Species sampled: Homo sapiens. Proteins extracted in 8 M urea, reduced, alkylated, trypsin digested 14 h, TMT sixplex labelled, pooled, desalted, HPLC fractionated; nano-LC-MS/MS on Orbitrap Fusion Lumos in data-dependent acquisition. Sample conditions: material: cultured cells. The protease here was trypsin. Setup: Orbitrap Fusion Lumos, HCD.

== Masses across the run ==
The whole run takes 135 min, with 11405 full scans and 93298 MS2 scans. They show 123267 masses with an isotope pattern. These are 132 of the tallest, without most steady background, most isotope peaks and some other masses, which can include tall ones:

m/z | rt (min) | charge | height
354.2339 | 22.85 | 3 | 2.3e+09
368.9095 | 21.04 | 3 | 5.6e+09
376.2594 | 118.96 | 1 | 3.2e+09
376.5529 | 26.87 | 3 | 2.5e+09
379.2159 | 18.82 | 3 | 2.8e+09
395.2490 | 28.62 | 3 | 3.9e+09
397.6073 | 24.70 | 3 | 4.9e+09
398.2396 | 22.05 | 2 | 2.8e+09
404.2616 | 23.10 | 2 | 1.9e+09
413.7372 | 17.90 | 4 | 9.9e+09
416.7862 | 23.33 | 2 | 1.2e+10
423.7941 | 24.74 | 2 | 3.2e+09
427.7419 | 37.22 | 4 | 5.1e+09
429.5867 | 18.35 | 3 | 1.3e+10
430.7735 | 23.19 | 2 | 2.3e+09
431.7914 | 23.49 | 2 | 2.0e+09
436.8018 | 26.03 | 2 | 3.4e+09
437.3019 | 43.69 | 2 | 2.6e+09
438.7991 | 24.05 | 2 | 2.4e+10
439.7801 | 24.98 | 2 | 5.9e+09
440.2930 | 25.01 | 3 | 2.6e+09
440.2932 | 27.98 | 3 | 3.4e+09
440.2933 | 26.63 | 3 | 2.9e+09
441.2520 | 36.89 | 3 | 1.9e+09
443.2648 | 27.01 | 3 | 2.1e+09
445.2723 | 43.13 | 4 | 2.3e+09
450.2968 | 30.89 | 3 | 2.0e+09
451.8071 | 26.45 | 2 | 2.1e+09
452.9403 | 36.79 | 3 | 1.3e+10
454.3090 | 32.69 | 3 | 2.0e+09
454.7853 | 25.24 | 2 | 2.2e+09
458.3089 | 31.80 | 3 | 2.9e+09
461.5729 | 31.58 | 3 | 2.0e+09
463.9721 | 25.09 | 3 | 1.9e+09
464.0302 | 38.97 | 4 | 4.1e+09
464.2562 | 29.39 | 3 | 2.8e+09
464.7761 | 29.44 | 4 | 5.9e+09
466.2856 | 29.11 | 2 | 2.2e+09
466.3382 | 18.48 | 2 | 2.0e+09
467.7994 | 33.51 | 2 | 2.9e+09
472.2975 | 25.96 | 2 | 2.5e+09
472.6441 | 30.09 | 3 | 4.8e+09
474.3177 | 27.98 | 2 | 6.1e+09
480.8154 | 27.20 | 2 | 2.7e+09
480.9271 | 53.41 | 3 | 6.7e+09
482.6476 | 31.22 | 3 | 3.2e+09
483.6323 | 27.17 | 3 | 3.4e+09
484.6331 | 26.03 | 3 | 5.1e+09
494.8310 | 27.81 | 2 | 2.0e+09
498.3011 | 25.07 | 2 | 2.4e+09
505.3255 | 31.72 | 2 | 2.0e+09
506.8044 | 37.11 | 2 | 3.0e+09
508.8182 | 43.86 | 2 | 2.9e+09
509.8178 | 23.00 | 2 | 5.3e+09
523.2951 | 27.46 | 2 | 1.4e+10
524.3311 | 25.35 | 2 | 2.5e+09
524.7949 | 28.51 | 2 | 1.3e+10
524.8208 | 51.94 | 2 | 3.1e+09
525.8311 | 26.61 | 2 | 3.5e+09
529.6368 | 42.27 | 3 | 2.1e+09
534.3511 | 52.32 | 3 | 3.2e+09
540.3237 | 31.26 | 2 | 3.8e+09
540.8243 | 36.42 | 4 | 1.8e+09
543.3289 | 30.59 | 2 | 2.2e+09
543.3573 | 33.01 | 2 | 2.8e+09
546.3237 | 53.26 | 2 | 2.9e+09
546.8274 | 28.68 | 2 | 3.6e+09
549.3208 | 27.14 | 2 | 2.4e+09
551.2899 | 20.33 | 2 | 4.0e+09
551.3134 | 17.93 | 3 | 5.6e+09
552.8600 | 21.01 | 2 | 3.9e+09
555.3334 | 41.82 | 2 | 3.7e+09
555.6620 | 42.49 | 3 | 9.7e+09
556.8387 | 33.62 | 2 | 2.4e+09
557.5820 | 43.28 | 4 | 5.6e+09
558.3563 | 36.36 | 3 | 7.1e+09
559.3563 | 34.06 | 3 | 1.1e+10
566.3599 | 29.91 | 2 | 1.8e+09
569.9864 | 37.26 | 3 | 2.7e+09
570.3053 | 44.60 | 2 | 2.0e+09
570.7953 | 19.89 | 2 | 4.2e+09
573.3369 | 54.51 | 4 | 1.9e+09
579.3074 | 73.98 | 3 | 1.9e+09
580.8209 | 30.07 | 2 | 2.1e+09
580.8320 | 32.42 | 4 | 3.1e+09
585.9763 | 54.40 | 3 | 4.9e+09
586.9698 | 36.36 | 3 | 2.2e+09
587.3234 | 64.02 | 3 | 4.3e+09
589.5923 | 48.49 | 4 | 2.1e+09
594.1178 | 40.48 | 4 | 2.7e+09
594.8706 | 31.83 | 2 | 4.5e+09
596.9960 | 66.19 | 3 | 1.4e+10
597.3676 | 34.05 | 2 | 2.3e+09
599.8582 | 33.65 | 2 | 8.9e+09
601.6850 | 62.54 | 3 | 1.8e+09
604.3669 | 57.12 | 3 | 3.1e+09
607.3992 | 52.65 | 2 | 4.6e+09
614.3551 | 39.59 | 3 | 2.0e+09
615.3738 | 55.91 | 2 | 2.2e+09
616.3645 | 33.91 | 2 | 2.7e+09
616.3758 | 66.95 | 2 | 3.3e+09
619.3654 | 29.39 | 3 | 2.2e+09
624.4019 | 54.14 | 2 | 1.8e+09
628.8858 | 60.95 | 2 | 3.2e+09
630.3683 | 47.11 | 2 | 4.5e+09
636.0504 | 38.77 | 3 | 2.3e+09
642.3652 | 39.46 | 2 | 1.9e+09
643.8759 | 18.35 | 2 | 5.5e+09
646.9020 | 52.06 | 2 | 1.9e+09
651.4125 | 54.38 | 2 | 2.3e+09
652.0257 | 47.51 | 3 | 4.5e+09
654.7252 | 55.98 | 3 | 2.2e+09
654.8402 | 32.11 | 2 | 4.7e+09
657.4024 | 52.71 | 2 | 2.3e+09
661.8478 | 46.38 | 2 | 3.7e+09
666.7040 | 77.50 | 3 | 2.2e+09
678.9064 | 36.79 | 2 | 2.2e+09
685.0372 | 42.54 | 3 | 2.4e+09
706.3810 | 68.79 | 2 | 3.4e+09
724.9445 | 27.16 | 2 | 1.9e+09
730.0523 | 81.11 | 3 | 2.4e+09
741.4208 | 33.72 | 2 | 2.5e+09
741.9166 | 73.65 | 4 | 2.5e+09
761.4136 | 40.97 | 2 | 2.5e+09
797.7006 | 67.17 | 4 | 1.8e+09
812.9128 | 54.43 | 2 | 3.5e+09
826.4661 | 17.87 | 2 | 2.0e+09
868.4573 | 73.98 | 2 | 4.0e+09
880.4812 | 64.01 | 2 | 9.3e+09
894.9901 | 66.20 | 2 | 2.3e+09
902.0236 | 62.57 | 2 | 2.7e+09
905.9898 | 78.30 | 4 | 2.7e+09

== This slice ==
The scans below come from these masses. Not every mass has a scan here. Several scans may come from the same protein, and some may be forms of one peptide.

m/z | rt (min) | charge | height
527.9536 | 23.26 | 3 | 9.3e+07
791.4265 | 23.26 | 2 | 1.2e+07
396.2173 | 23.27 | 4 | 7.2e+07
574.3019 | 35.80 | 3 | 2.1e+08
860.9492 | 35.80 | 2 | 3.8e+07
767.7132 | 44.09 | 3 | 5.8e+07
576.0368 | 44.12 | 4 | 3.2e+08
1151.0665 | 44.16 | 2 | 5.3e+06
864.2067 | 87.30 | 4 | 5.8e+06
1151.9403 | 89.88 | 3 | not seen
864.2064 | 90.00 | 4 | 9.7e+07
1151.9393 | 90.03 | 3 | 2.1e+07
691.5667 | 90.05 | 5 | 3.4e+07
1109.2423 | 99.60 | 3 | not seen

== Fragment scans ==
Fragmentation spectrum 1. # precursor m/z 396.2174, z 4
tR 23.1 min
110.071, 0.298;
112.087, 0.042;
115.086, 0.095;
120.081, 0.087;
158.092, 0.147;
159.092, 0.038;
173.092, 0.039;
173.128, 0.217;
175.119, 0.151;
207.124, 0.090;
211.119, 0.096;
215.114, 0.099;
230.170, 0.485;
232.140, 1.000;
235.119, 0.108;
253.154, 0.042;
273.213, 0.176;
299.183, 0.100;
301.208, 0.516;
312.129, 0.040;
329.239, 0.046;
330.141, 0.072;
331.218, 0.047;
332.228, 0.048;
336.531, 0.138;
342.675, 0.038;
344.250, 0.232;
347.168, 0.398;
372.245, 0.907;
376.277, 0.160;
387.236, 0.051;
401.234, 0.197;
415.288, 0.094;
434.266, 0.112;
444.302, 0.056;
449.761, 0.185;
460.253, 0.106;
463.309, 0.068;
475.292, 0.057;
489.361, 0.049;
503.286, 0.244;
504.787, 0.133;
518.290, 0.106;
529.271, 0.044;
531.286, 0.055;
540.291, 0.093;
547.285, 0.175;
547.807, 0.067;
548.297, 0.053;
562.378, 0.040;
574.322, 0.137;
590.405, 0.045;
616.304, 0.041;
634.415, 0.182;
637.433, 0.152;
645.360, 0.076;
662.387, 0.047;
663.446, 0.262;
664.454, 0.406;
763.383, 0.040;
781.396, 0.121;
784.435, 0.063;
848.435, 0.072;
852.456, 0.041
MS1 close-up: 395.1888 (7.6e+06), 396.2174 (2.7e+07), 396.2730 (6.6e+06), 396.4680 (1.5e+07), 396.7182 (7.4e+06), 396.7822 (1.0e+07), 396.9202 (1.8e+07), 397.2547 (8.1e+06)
Assigned peaks: 175.119 is y1 +R; 232.140 is y2 +G; 347.168 is y3 +D; 460.253 is y4 +I; 547.285 is y5 +S; 342.675 is y6^2+ +H; 781.396 is y7 +P; 540.291 is y10^2+ +AAR; 301.208 is b1 +[TMT6plex]-A; 372.245 is b2 +A; 503.286 is b3 +M; 574.322 is b4 +A; 645.360 is b5 +A; 401.234 is b6^2+ +R; 449.761 is b7^2+ +P; 518.290 is b8^2+ +H; 158.092 is y1-NH3; 215.114 is y2-NH3; 330.141 is y3-NH3; 529.271 is y5-H2O; 763.383 is y7-H2O; 531.286 is y10-H2O^2+; 784.435 is b6-NH3; 273.213 is a1; 344.250 is a2; 475.292 is a3; 207.124 is PH-CO internal; 235.119 is PH internal; 299.183 is AAR internal; 110.071 is imm(H); 112.087 is imm(R-NH3); 230.170 is cleaved tag
Potential peptides:
#1 [TMT6plex]-AAMAARPHSIDGR (confident)
From: Heterogeneous nuclear ribonucleoproteins A2/B1 (HNRNPA2B1, P22626)

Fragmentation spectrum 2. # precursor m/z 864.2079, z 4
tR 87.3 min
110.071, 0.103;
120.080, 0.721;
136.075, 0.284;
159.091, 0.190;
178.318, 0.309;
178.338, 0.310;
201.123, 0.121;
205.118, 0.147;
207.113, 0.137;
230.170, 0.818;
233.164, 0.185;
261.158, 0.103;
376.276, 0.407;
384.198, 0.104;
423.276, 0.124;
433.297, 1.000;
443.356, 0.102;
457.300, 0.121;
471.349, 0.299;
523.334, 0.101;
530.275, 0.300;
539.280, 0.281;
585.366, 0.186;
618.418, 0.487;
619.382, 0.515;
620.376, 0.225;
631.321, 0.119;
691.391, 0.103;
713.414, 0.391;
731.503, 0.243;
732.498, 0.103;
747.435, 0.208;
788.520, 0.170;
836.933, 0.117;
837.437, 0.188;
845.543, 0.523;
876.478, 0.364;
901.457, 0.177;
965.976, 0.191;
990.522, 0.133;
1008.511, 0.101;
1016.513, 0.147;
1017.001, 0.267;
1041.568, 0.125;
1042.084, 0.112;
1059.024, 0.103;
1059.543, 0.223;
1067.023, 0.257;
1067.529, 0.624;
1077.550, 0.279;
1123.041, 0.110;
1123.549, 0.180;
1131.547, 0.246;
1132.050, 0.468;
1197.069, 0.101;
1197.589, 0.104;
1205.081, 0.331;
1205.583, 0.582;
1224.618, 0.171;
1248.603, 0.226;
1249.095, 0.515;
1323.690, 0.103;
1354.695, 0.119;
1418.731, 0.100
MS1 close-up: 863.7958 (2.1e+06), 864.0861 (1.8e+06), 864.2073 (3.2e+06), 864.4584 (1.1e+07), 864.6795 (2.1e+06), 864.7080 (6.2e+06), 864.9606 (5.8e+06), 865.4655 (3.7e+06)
Assigned peaks: 376.276 is y1 +K[TMT6plex]; 433.297 is y2 +G; 619.382 is y3 +W; 747.435 is y4 +Q; 876.478 is y5 +E; 836.933 is y11^2+; 901.457 is y12^2+ +E; 965.976 is y13^2+ +E; 1067.023 is y15^2+ +TT; 1131.547 is y16^2+ +E; 1205.081 is y17^2+ +F; 1248.603 is y18^2+ +S; 471.349 is b2 +K[TMT6plex]L; 618.418 is b3 +F; 731.503 is b4 +I; 788.520 is b5 +G; 845.543 is b6 +G; 423.276 is b6^2+; 523.334 is b8^2+ +LS; 1123.041 is y16-NH3^2+; 443.356 is a2; 201.123 is LS internal; 233.164 is LF-CO internal; 261.158 is LF internal; 120.080 is imm(F); 136.075 is imm(Y); 159.091 is imm(W); 230.170 is cleaved tag; 837.437 is y11^2+ isotope; 1067.529 is y15^2+ isotope; 1123.549 is y16-NH3^2+ isotope; 1132.050 is y16^2+ isotope; 1205.583 is y17^2+ isotope; 1249.095 is y18^2+ isotope
Potential peptides:
#1 K[TMT6plex]LFIGGLSFETTEESLRNYYEQWGK[TMT6plex] (confident)
From: Heterogeneous nuclear ribonucleoproteins A2/B1 (HNRNPA2B1, P22626)

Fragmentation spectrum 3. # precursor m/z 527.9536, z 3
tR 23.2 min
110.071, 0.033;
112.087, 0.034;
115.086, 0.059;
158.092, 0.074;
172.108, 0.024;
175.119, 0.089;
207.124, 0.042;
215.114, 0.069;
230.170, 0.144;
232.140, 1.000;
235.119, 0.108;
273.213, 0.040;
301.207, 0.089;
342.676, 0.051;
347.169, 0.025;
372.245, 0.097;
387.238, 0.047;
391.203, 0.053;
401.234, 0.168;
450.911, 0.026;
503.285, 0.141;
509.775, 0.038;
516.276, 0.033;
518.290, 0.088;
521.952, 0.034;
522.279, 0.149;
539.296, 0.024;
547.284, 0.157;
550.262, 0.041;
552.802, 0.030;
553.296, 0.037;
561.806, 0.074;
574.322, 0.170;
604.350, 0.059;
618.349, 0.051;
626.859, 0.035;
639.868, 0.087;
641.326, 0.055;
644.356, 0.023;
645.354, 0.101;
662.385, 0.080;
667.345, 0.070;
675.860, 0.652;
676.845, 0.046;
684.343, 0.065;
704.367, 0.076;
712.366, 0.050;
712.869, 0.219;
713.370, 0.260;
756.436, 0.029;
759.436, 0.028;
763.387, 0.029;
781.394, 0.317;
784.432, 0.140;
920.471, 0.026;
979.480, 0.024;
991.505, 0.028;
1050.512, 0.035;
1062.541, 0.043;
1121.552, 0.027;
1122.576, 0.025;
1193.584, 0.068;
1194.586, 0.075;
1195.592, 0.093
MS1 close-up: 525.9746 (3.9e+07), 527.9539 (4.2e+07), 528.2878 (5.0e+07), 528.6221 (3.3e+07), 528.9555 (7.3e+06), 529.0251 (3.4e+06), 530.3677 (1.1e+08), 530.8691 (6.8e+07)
Same neutral mass as scan 1, in a different charge state and at about the same time. The peaks in common include scan 1's b6^2+, b8^2+, y1, y2, y3, y5, y6^2+ and y7.
Assigned peaks: 175.119 is y1 +R; 232.140 is y2 +G; 347.169 is y3 +D; 547.284 is y5 +SI; 684.343 is y6 +H; 342.676 is y6^2+; 781.394 is y7 +P; 391.203 is y7^2+; 641.326 is y12^2+; 301.207 is b1 +[TMT6plex]-A; 372.245 is b2 +A; 503.285 is b3 +M; 574.322 is b4 +A; 645.354 is b5 +A; 401.234 is b6^2+ +R; 518.290 is b8^2+ +PH; 561.806 is b9^2+ +S; 618.349 is b10^2+ +I; 675.860 is b11^2+ +D; 704.367 is b12^2+ +G; 158.092 is y1-NH3; 215.114 is y2-NH3; 763.387 is y7-H2O; 920.471 is y8-NH3; 991.505 is y9-NH3; 1062.541 is y10-NH3; 1193.584 is y11-NH3; 784.432 is b6-NH3; 509.775 is b8-NH3^2+; 552.802 is b9-H2O^2+; 553.296 is b9-NH3^2+; 667.345 is b11-NH3^2+; 273.213 is a1; 521.952 is prec-H2O^3+; 522.279 is prec-NH3^3+; 207.124 is PH-CO internal; 235.119 is PH internal; 550.262 is PHSID internal; 110.071 is imm(H); 112.087 is imm(R-NH3); 230.170 is cleaved tag; 1194.586 is y11-NH3 isotope; 1195.592 is y11-NH3 2nd isotope
Potential peptides:
#1 [TMT6plex]-AAMAARPHSIDGR (confident)
From: Heterogeneous nuclear ribonucleoproteins A2/B1 (HNRNPA2B1, P22626)

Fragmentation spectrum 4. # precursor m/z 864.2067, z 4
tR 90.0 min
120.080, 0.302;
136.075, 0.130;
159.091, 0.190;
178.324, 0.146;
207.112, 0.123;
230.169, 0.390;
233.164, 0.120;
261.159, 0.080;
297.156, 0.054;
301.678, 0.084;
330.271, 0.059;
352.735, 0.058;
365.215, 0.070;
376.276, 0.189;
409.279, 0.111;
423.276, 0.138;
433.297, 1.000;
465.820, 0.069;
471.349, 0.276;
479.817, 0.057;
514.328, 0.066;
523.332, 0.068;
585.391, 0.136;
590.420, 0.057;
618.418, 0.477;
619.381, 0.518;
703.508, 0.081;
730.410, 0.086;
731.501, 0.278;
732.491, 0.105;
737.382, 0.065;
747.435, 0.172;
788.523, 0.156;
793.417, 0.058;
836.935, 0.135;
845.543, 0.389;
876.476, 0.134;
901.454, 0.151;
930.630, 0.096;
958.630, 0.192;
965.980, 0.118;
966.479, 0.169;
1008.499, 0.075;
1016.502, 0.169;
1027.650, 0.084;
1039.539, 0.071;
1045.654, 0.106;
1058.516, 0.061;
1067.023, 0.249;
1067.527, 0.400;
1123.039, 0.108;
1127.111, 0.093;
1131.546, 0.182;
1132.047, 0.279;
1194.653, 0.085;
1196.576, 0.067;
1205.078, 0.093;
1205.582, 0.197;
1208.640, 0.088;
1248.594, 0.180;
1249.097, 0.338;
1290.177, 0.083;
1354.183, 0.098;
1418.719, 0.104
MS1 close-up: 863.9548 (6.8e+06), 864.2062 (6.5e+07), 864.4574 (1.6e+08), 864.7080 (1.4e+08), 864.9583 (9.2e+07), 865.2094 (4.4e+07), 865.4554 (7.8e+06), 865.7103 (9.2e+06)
Same precursor as scan 2, but 3 min later. The peaks in common include that scan's y5, y11^2+, y12^2+, y13^2+, y15^2+, y16^2+, y17^2+ and y18^2+.
Assigned peaks: 376.276 is y1 +K[TMT6plex]; 433.297 is y2 +G; 619.381 is y3 +W; 747.435 is y4 +Q; 876.476 is y5 +E; 1039.539 is y6 +Y; 793.417 is y10^2+; 836.935 is y11^2+ +S; 901.454 is y12^2+ +E; 965.980 is y13^2+ +E; 1016.502 is y14^2+ +T; 1067.023 is y15^2+ +T; 1131.546 is y16^2+ +E; 1205.078 is y17^2+ +F; 1248.594 is y18^2+ +S; 471.349 is b2 +K[TMT6plex]L; 618.418 is b3 +F; 731.501 is b4 +I; 788.523 is b5 +G; 845.543 is b6 +G; 423.276 is b6^2+; 958.630 is b7 +L; 479.817 is b7^2+; 1045.654 is b8 +S; 523.332 is b8^2+; 1354.183 is b21^2+; 301.678 is y3-NH3^2+; 730.410 is y4-NH3; 1058.516 is y15-NH3^2+; 1123.039 is y16-NH3^2+; 1196.576 is y17-NH3^2+; 1027.650 is b8-H2O; 514.328 is b8-H2O^2+; 330.271 is a1; 590.420 is a3; 703.508 is a4; 930.630 is a7; 233.164 is LF-CO internal; 261.159 is LF internal; 120.080 is imm(F); 136.075 is imm(Y); 159.091 is imm(W); 230.169 is cleaved tag; 966.479 is y13^2+ isotope; 1067.527 is y15^2+ isotope; 1132.047 is y16^2+ isotope; 1205.582 is y17^2+ isotope; 1249.097 is y18^2+ isotope
Potential peptides:
#1 K[TMT6plex]LFIGGLSFETTEESLRNYYEQWGK[TMT6plex] (confident)
From: Heterogeneous nuclear ribonucleoproteins A2/B1 (HNRNPA2B1, P22626)

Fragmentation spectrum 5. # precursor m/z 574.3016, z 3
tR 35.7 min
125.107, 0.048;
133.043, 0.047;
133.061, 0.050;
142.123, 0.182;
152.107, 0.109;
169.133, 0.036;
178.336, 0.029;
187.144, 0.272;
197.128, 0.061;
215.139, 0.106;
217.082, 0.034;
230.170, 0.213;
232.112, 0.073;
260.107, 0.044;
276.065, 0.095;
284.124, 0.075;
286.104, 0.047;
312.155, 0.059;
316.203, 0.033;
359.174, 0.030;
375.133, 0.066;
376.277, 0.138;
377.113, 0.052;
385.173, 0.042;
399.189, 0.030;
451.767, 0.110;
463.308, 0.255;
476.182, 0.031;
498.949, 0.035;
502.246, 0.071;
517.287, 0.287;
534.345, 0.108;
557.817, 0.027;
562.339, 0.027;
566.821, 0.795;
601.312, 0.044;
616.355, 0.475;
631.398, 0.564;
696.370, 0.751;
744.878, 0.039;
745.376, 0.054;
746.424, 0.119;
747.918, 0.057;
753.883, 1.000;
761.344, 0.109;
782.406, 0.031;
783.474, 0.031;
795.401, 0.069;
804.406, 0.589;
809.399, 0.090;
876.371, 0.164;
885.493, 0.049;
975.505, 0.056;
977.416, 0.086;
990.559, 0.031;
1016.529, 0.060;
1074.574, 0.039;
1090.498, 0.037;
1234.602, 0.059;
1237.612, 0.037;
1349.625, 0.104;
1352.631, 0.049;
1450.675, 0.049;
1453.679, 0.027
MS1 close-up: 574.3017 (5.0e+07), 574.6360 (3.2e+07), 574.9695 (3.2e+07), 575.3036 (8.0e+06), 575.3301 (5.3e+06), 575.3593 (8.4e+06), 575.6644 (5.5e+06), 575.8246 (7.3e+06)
Assigned peaks: 376.277 is y1 +K[TMT6plex]; 463.308 is y2 +S; 534.345 is y3 +A; 631.398 is y4 +P; 316.203 is y4^2+; 746.424 is y5 +D; 451.767 is y6^2+ +R; 517.287 is y7^2+ +M; 566.821 is y8^2+ +V; 616.355 is y9^2+ +V; 696.370 is y10^2+ +C[Carbamidomethyl]; 753.883 is y11^2+ +D; 804.406 is y12^2+ +T; 215.139 is b2 +LT; 1090.498 is b9; 885.493 is y6-NH3; 557.817 is y8-H2O^2+; 744.878 is y11-H2O^2+; 745.376 is y11-NH3^2+; 795.401 is y12-H2O^2+; 197.128 is b2-H2O; 312.155 is b3-H2O; 187.144 is a2; 217.082 is TD internal; 232.112 is C[Carbamidomethyl]V-CO internal; 260.107 is C[Carbamidomethyl]V internal; 276.065 is DC[Carbamidomethyl] internal; 284.124 is DPA internal; 359.174 is C[Carbamidomethyl]VV internal; 375.133 is DC[Carbamidomethyl]V internal; 377.113 is TDC[Carbamidomethyl] internal; 476.182 is TDC[Carbamidomethyl]V internal; 502.246 is VMRD internal; 133.043 is imm(C(cam)); 230.170 is cleaved tag
Potential peptides:
#1 LTDC[Carbamidomethyl]VVMRDPASK[TMT6plex] (confident)
From: Heterogeneous nuclear ribonucleoproteins A2/B1 (HNRNPA2B1, P22626)

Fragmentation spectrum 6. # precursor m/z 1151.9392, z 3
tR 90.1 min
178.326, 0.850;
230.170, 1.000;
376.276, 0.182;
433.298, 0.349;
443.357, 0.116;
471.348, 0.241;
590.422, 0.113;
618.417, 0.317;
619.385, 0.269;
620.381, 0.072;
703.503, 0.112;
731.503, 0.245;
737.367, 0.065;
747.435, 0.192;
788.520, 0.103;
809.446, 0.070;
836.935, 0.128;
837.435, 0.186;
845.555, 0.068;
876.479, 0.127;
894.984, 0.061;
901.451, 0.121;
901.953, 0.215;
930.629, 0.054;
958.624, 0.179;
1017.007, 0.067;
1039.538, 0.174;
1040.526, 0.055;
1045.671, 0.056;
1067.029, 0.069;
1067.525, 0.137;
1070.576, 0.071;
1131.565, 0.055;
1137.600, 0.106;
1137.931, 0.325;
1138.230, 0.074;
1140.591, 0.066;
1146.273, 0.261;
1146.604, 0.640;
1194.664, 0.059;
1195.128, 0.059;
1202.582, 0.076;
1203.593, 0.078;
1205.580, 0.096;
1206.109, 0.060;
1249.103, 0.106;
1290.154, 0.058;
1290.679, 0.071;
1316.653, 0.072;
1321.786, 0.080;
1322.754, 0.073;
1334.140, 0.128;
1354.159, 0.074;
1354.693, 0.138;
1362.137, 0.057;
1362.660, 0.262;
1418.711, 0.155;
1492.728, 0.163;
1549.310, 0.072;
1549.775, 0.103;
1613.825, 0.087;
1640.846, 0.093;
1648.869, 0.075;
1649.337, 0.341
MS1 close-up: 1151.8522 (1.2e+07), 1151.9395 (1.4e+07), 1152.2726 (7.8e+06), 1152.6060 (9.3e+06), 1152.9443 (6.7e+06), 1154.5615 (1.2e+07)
The same neutral mass as scan 4, in a different charge state and at about the same time. Shared peaks include scan 4's y3, y4, y5, y6, y11^2+, y12^2+, y15^2+ and y16^2+.
Assigned peaks: 376.276 is y1 +K[TMT6plex]; 433.298 is y2 +G; 619.385 is y3 +W; 747.435 is y4 +Q; 876.479 is y5 +E; 1039.538 is y6 +Y; 1202.582 is y7 +Y; 1316.653 is y8 +N; 836.935 is y11^2+ +SLR; 901.451 is y12^2+ +E; 1067.029 is y15^2+ +TTE; 1131.565 is y16^2+ +E; 1362.137 is y21^2+; 1418.711 is y22^2+ +I; 471.348 is b2 +K[TMT6plex]L; 618.417 is b3 +F; 731.503 is b4 +I; 788.520 is b5 +G; 845.555 is b6 +G; 958.624 is b7 +L; 1045.671 is b8 +S; 1321.786 is b10 +FE; 443.357 is a2; 590.422 is a3; 703.503 is a4; 930.629 is a7; 1146.273 is prec-NH3^3+; 230.170 is cleaved tag; 837.435 is y11^2+ isotope; 901.953 is y12^2+ isotope; 1067.525 is y15^2+ isotope; 1146.604 is prec-NH3^3+ isotope; 1203.593 is y7 isotope
Potential peptides:
#1 K[TMT6plex]LFIGGLSFETTEESLRNYYEQWGK[TMT6plex] (confident)
From: Heterogeneous nuclear ribonucleoproteins A2/B1 (HNRNPA2B1, P22626)

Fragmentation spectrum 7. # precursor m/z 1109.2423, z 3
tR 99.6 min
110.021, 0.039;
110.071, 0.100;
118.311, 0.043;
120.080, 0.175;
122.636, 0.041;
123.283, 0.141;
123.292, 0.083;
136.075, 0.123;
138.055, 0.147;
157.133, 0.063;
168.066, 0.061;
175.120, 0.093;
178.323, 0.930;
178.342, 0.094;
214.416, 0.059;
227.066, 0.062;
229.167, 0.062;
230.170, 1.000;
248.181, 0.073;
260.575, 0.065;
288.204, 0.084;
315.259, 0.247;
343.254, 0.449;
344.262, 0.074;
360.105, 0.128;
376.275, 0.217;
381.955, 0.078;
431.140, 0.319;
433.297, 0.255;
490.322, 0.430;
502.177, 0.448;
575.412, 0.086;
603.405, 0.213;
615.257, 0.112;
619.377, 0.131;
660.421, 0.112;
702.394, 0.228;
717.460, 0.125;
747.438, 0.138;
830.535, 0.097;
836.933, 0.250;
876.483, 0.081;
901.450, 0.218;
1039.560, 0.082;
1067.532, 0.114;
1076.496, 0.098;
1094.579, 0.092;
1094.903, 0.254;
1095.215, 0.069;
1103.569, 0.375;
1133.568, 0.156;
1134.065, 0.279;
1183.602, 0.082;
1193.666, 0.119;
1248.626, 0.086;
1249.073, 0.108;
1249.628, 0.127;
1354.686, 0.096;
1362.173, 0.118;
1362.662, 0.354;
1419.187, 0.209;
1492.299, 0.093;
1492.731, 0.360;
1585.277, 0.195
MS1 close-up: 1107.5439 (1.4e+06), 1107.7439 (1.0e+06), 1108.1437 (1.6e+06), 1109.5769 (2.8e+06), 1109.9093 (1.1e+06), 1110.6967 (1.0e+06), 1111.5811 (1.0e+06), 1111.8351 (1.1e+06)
Against scan 6, the neutral mass is about 128.09 Da lighter. Shared peaks include scan 6's y1, y2, y3, y4, y5, y6, y11^2+ and y12^2+. Shifted by that mass: that scan's b2 to 343.254 (b1 here), b3 to 490.322 (b2 here), b4 to 603.405 (b3 here), b5 to 660.421 (b4 here), b6 to 717.460 (b5 here).
Assigned peaks: 376.275 is y1 +K[TMT6plex]; 433.297 is y2 +G; 619.377 is y3 +W; 747.438 is y4 +Q; 876.483 is y5 +E; 1039.560 is y6 +Y; 836.933 is y11^2+; 901.450 is y12^2+ +E; 1362.173 is y21^2+; 343.254 is b1 +[TMT6plex]-L; 490.322 is b2 +F; 603.405 is b3 +I; 660.421 is b4 +G; 717.460 is b5 +G; 830.535 is b6 +L; 1193.666 is b9 +SFE; 315.259 is a1; 575.412 is a3; 1103.569 is prec-NH3^3+; 120.080 is imm(F); 136.075 is imm(Y); 230.170 is cleaved tag
Potential peptides:
#1 [TMT6plex]-LFIGGLSFETTEESLRNYYEQWGK[TMT6plex] (confident)
From: Heterogeneous nuclear ribonucleoproteins A2/B1 (HNRNPA2B1, P22626)

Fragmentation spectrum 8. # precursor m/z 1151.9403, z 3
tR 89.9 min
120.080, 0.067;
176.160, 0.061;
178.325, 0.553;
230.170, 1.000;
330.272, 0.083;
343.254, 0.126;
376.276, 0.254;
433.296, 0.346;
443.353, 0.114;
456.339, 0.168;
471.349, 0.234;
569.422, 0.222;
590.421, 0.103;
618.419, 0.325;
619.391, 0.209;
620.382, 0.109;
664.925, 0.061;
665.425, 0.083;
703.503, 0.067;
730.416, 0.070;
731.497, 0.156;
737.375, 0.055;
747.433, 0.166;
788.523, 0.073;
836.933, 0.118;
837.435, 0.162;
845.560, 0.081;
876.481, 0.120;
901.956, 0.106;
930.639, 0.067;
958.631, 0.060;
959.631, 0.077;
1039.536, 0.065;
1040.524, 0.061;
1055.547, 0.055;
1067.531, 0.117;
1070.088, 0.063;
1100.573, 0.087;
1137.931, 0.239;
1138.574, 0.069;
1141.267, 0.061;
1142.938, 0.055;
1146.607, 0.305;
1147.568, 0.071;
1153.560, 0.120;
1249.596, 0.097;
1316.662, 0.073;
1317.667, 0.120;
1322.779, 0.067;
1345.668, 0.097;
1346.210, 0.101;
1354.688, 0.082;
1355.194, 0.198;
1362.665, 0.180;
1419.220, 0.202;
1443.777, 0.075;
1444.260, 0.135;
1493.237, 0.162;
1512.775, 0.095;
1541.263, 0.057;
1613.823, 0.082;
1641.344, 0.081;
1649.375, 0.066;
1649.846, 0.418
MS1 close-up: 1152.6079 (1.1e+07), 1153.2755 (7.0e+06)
The same neutral mass as scan 4, in a different charge state and at about the same time. Recurring here: scan 4's b5, b7, y1, y2, y4, y5, y6 and y11^2+.
Assigned peaks: 376.276 is y1 +K[TMT6plex]; 433.296 is y2 +G; 747.433 is y4 +QW; 876.481 is y5 +E; 1039.536 is y6 +Y; 1316.662 is y8 +NY; 836.933 is y11^2+ +SLR; 471.349 is b2 +K[TMT6plex]L; 618.419 is b3 +F; 731.497 is b4 +I; 788.523 is b5 +G; 958.631 is b7 +GL; 730.416 is y4-NH3; 1345.668 is b21-NH3^2+; 330.272 is a1; 443.353 is a2; 590.421 is a3; 703.503 is a4; 930.639 is a7; 120.080 is imm(F); 230.170 is cleaved tag; 837.435 is y11^2+ isotope
Potential peptides:
#1 K[TMT6plex]LFIGGLSFETTEESLRNYYEQWGK[TMT6plex] (probable)
From: Heterogeneous nuclear ribonucleoproteins A2/B1 (HNRNPA2B1, P22626)

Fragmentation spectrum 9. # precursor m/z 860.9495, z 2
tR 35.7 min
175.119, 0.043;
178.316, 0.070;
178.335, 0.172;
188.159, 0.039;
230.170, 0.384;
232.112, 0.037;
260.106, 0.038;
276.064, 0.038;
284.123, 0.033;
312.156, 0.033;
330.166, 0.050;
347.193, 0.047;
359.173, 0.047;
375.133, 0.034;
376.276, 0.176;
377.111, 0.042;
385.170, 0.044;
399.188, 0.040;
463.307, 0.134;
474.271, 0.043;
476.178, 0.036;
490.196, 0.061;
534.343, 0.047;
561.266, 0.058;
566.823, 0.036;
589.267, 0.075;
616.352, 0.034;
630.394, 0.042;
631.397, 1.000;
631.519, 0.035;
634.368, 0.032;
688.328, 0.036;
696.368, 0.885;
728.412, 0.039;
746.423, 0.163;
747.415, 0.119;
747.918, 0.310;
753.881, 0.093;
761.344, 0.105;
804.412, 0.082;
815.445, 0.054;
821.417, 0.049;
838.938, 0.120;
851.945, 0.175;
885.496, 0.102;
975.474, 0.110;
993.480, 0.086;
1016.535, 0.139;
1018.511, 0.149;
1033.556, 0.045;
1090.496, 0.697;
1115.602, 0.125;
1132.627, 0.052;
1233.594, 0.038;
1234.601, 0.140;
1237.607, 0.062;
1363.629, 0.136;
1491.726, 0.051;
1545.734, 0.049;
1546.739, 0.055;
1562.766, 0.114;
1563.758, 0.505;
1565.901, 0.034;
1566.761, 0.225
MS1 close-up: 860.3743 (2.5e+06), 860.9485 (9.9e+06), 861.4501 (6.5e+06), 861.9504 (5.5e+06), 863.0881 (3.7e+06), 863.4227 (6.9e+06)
Same neutral mass as scan 5, at another charge and at about the same time. Shared peaks include that scan's y3, y4, y5, y8^2+, y9^2+, y10^2+, y11^2+ and y12^2+.
Assigned peaks: 376.276 is y1 +K[TMT6plex]; 463.307 is y2 +S; 534.343 is y3 +A; 631.397 is y4 +P; 746.423 is y5 +D; 1033.556 is y7 +MR; 1132.627 is y8 +V; 566.823 is y8^2+; 616.352 is y9^2+ +V; 696.368 is y10^2+ +C[Carbamidomethyl]; 753.881 is y11^2+ +D; 804.412 is y12^2+ +T; 330.166 is b3 +LTD; 490.196 is b4 +C[Carbamidomethyl]; 589.267 is b5 +V; 688.328 is b6 +V; 975.474 is b8 +MR; 1090.496 is b9 +D; 728.412 is y5-H2O; 885.496 is y6-NH3; 1016.535 is y7-NH3; 1115.602 is y8-NH3; 312.156 is b3-H2O; 561.266 is a5; 851.945 is prec-H2O^2+; 232.112 is C[Carbamidomethyl]V-CO internal; 260.106 is C[Carbamidomethyl]V internal; 276.064 is DC[Carbamidomethyl] internal; 284.123 is DPA internal; 359.173 is C[Carbamidomethyl]VV internal; 375.133 is DC[Carbamidomethyl]V internal; 377.111 is TDC[Carbamidomethyl] internal; 476.178 is TDC[Carbamidomethyl]V internal; 230.170 is cleaved tag
Potential peptides:
#1 LTDC[Carbamidomethyl]VVMRDPASK[TMT6plex] (confident)
From: Heterogeneous nuclear ribonucleoproteins A2/B1 (HNRNPA2B1, P22626)

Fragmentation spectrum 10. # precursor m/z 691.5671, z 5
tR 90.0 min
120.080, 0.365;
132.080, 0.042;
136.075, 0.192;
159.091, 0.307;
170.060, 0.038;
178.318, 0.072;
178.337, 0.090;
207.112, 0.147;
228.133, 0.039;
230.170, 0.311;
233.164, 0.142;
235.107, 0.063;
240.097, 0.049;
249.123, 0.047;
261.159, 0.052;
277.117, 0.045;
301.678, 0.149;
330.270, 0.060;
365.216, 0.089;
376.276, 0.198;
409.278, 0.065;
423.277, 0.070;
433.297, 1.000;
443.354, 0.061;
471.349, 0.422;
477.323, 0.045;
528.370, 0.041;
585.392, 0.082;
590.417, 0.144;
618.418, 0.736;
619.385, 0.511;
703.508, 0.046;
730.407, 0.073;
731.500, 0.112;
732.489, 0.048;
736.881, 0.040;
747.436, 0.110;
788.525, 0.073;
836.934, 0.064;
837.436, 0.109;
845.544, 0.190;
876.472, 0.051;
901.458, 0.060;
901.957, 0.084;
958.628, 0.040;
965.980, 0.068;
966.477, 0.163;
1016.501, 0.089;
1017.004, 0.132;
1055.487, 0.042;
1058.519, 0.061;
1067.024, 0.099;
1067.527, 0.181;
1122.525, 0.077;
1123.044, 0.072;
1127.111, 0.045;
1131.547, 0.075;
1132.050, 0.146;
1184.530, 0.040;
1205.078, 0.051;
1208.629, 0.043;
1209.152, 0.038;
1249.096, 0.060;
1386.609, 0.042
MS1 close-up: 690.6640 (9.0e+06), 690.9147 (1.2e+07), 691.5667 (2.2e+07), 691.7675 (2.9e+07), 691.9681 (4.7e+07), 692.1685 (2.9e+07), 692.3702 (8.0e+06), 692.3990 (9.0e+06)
The same neutral mass as scan 8, in a different charge state and at about the same time. Shared peaks include scan 8's b4, b5, b7, y1, y2, y4, y5 and y11^2+.
Assigned peaks: 376.276 is y1 +K[TMT6plex]; 433.297 is y2 +G; 747.436 is y4 +QW; 876.472 is y5 +E; 736.881 is y9^2+; 836.934 is y11^2+ +SL; 901.458 is y12^2+ +E; 965.980 is y13^2+ +E; 1016.501 is y14^2+ +T; 1067.024 is y15^2+ +T; 1131.547 is y16^2+ +E; 1205.078 is y17^2+ +F; 471.349 is b2 +K[TMT6plex]L; 618.418 is b3 +F; 731.500 is b4 +I; 788.525 is b5 +G; 845.544 is b6 +G; 423.277 is b6^2+; 958.628 is b7 +L; 301.678 is y3-NH3^2+; 730.407 is y4-NH3; 1058.519 is y15-NH3^2+; 1123.044 is y16-NH3^2+; 330.270 is a1; 443.354 is a2; 590.417 is a3; 703.508 is a4; 207.112 is SF-CO internal; 228.133 is IGG internal; 233.164 is LF-CO internal; 235.107 is SF internal; 249.123 is FE-CO internal; 261.159 is LF internal; 277.117 is FE internal; 120.080 is imm(F); 136.075 is imm(Y); 159.091 is imm(W); 230.170 is cleaved tag; 837.436 is y11^2+ isotope; 901.957 is y12^2+ isotope; 1017.004 is y14^2+ isotope; 1067.527 is y15^2+ isotope; 1132.050 is y16^2+ isotope
Potential peptides:
#1 K[TMT6plex]LFIGGLSFETTEESLRNYYEQWGK[TMT6plex] (confident)
From: Heterogeneous nuclear ribonucleoproteins A2/B1 (HNRNPA2B1, P22626)

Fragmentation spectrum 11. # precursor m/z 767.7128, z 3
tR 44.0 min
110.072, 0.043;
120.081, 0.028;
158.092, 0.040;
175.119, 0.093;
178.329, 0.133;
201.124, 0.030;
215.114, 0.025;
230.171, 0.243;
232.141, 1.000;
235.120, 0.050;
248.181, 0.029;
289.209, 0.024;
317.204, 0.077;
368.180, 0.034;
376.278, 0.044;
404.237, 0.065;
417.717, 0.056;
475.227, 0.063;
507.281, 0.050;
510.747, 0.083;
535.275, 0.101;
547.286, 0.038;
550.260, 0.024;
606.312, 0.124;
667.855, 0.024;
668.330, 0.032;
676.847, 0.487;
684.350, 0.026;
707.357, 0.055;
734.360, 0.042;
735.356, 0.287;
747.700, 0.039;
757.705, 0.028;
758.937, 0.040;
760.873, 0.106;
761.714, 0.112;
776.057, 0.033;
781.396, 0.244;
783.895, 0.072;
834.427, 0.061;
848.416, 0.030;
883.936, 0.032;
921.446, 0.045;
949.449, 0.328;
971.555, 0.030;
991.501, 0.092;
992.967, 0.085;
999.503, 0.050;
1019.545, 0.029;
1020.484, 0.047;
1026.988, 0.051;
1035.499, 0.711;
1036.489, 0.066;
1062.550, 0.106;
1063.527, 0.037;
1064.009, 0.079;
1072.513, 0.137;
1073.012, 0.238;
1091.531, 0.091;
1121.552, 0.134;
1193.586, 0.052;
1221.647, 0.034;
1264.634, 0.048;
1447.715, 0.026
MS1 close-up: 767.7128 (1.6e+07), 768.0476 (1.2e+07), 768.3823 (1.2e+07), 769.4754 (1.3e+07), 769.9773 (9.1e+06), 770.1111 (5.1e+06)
Against scan 1, the neutral mass is about 719.28 Da heavier. Shared peaks include scan 1's y1, y2, y5 and y7. Moved by the same mass, divided by the ion's charge: scan 1's b1 to 1020.484 (b8 here), b2 to 1091.531 (b9 here), b6^2+ to 760.873 (b13^2+ here).
Assigned peaks: 175.119 is y1 +R; 232.141 is y2 +G; 547.286 is y5 +SID; 684.350 is y6 +H; 781.396 is y7 +P; 676.847 is y13^2+; 734.360 is y14^2+ +D; 783.895 is y15^2+ +V; 848.416 is y16^2+ +E; 883.936 is y17^2+ +A; 992.967 is y19^2+ +SM; 317.204 is b1 +[TMT6plex]-S; 404.237 is b2 +S; 535.275 is b3 +M; 606.312 is b4 +A; 735.356 is b5 +E; 834.427 is b6 +V; 949.449 is b7 +D; 1020.484 is b8 +A; 1091.531 is b9 +A; 760.873 is b13^2+; 921.446 is b16^2+ +PHS; 1035.499 is b18^2+ +ID; 1064.009 is b19^2+ +G; 158.092 is y1-NH3; 215.114 is y2-NH3; 991.501 is y9-NH3; 1062.550 is y10-NH3; 1193.586 is y11-NH3; 1264.634 is y12-NH3; 668.330 is y13-NH3^2+; 1026.988 is b18-NH3^2+; 289.209 is a1; 507.281 is a3; 707.357 is a5; 1063.527 is a9; 761.714 is prec-H2O^3+; 201.124 is SI internal; 235.120 is PH internal; 550.260 is PHSID internal; 110.072 is imm(H); 230.171 is cleaved tag
Potential peptides:
#1 [TMT6plex]-SSMAEVDAAMAARPHSIDGR (confident)
From: Heterogeneous nuclear ribonucleoproteins A2/B1 (HNRNPA2B1, P22626)

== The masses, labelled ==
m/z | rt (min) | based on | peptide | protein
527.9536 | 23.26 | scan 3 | [TMT6plex]-AAMAARPHSIDGR | HNRNPA2B1
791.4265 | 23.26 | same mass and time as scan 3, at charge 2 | [TMT6plex]-AAMAARPHSIDGR | HNRNPA2B1
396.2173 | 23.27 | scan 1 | [TMT6plex]-AAMAARPHSIDGR | HNRNPA2B1
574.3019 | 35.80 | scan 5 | LTDC[Carbamidomethyl]VVMRDPASK[TMT6plex] | HNRNPA2B1
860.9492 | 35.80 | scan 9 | LTDC[Carbamidomethyl]VVMRDPASK[TMT6plex] | HNRNPA2B1
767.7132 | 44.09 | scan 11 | [TMT6plex]-SSMAEVDAAMAARPHSIDGR | HNRNPA2B1
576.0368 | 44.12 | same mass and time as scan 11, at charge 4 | [TMT6plex]-SSMAEVDAAMAARPHSIDGR | HNRNPA2B1
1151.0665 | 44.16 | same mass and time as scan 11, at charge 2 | [TMT6plex]-SSMAEVDAAMAARPHSIDGR | HNRNPA2B1
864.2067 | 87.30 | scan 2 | K[TMT6plex]LFIGGLSFETTEESLRNYYEQWGK[TMT6plex] | HNRNPA2B1
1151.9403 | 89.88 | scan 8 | K[TMT6plex]LFIGGLSFETTEESLRNYYEQWGK[TMT6plex] | HNRNPA2B1
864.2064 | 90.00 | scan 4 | K[TMT6plex]LFIGGLSFETTEESLRNYYEQWGK[TMT6plex] | HNRNPA2B1
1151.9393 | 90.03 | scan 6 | K[TMT6plex]LFIGGLSFETTEESLRNYYEQWGK[TMT6plex] | HNRNPA2B1
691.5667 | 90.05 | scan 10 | K[TMT6plex]LFIGGLSFETTEESLRNYYEQWGK[TMT6plex] | HNRNPA2B1
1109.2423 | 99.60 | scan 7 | [TMT6plex]-LFIGGLSFETTEESLRNYYEQWGK[TMT6plex] | HNRNPA2B1

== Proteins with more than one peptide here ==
- Scans 1, 2, 3, 4, 5, 6, 7, 8, 9, 10 and 11: 5 peptides of Heterogeneous nuclear ribonucleoproteins A2/B1 (HNRNPA2B1, P22626). These scans cover residues 22-59 and 70-89 of its 353 residues.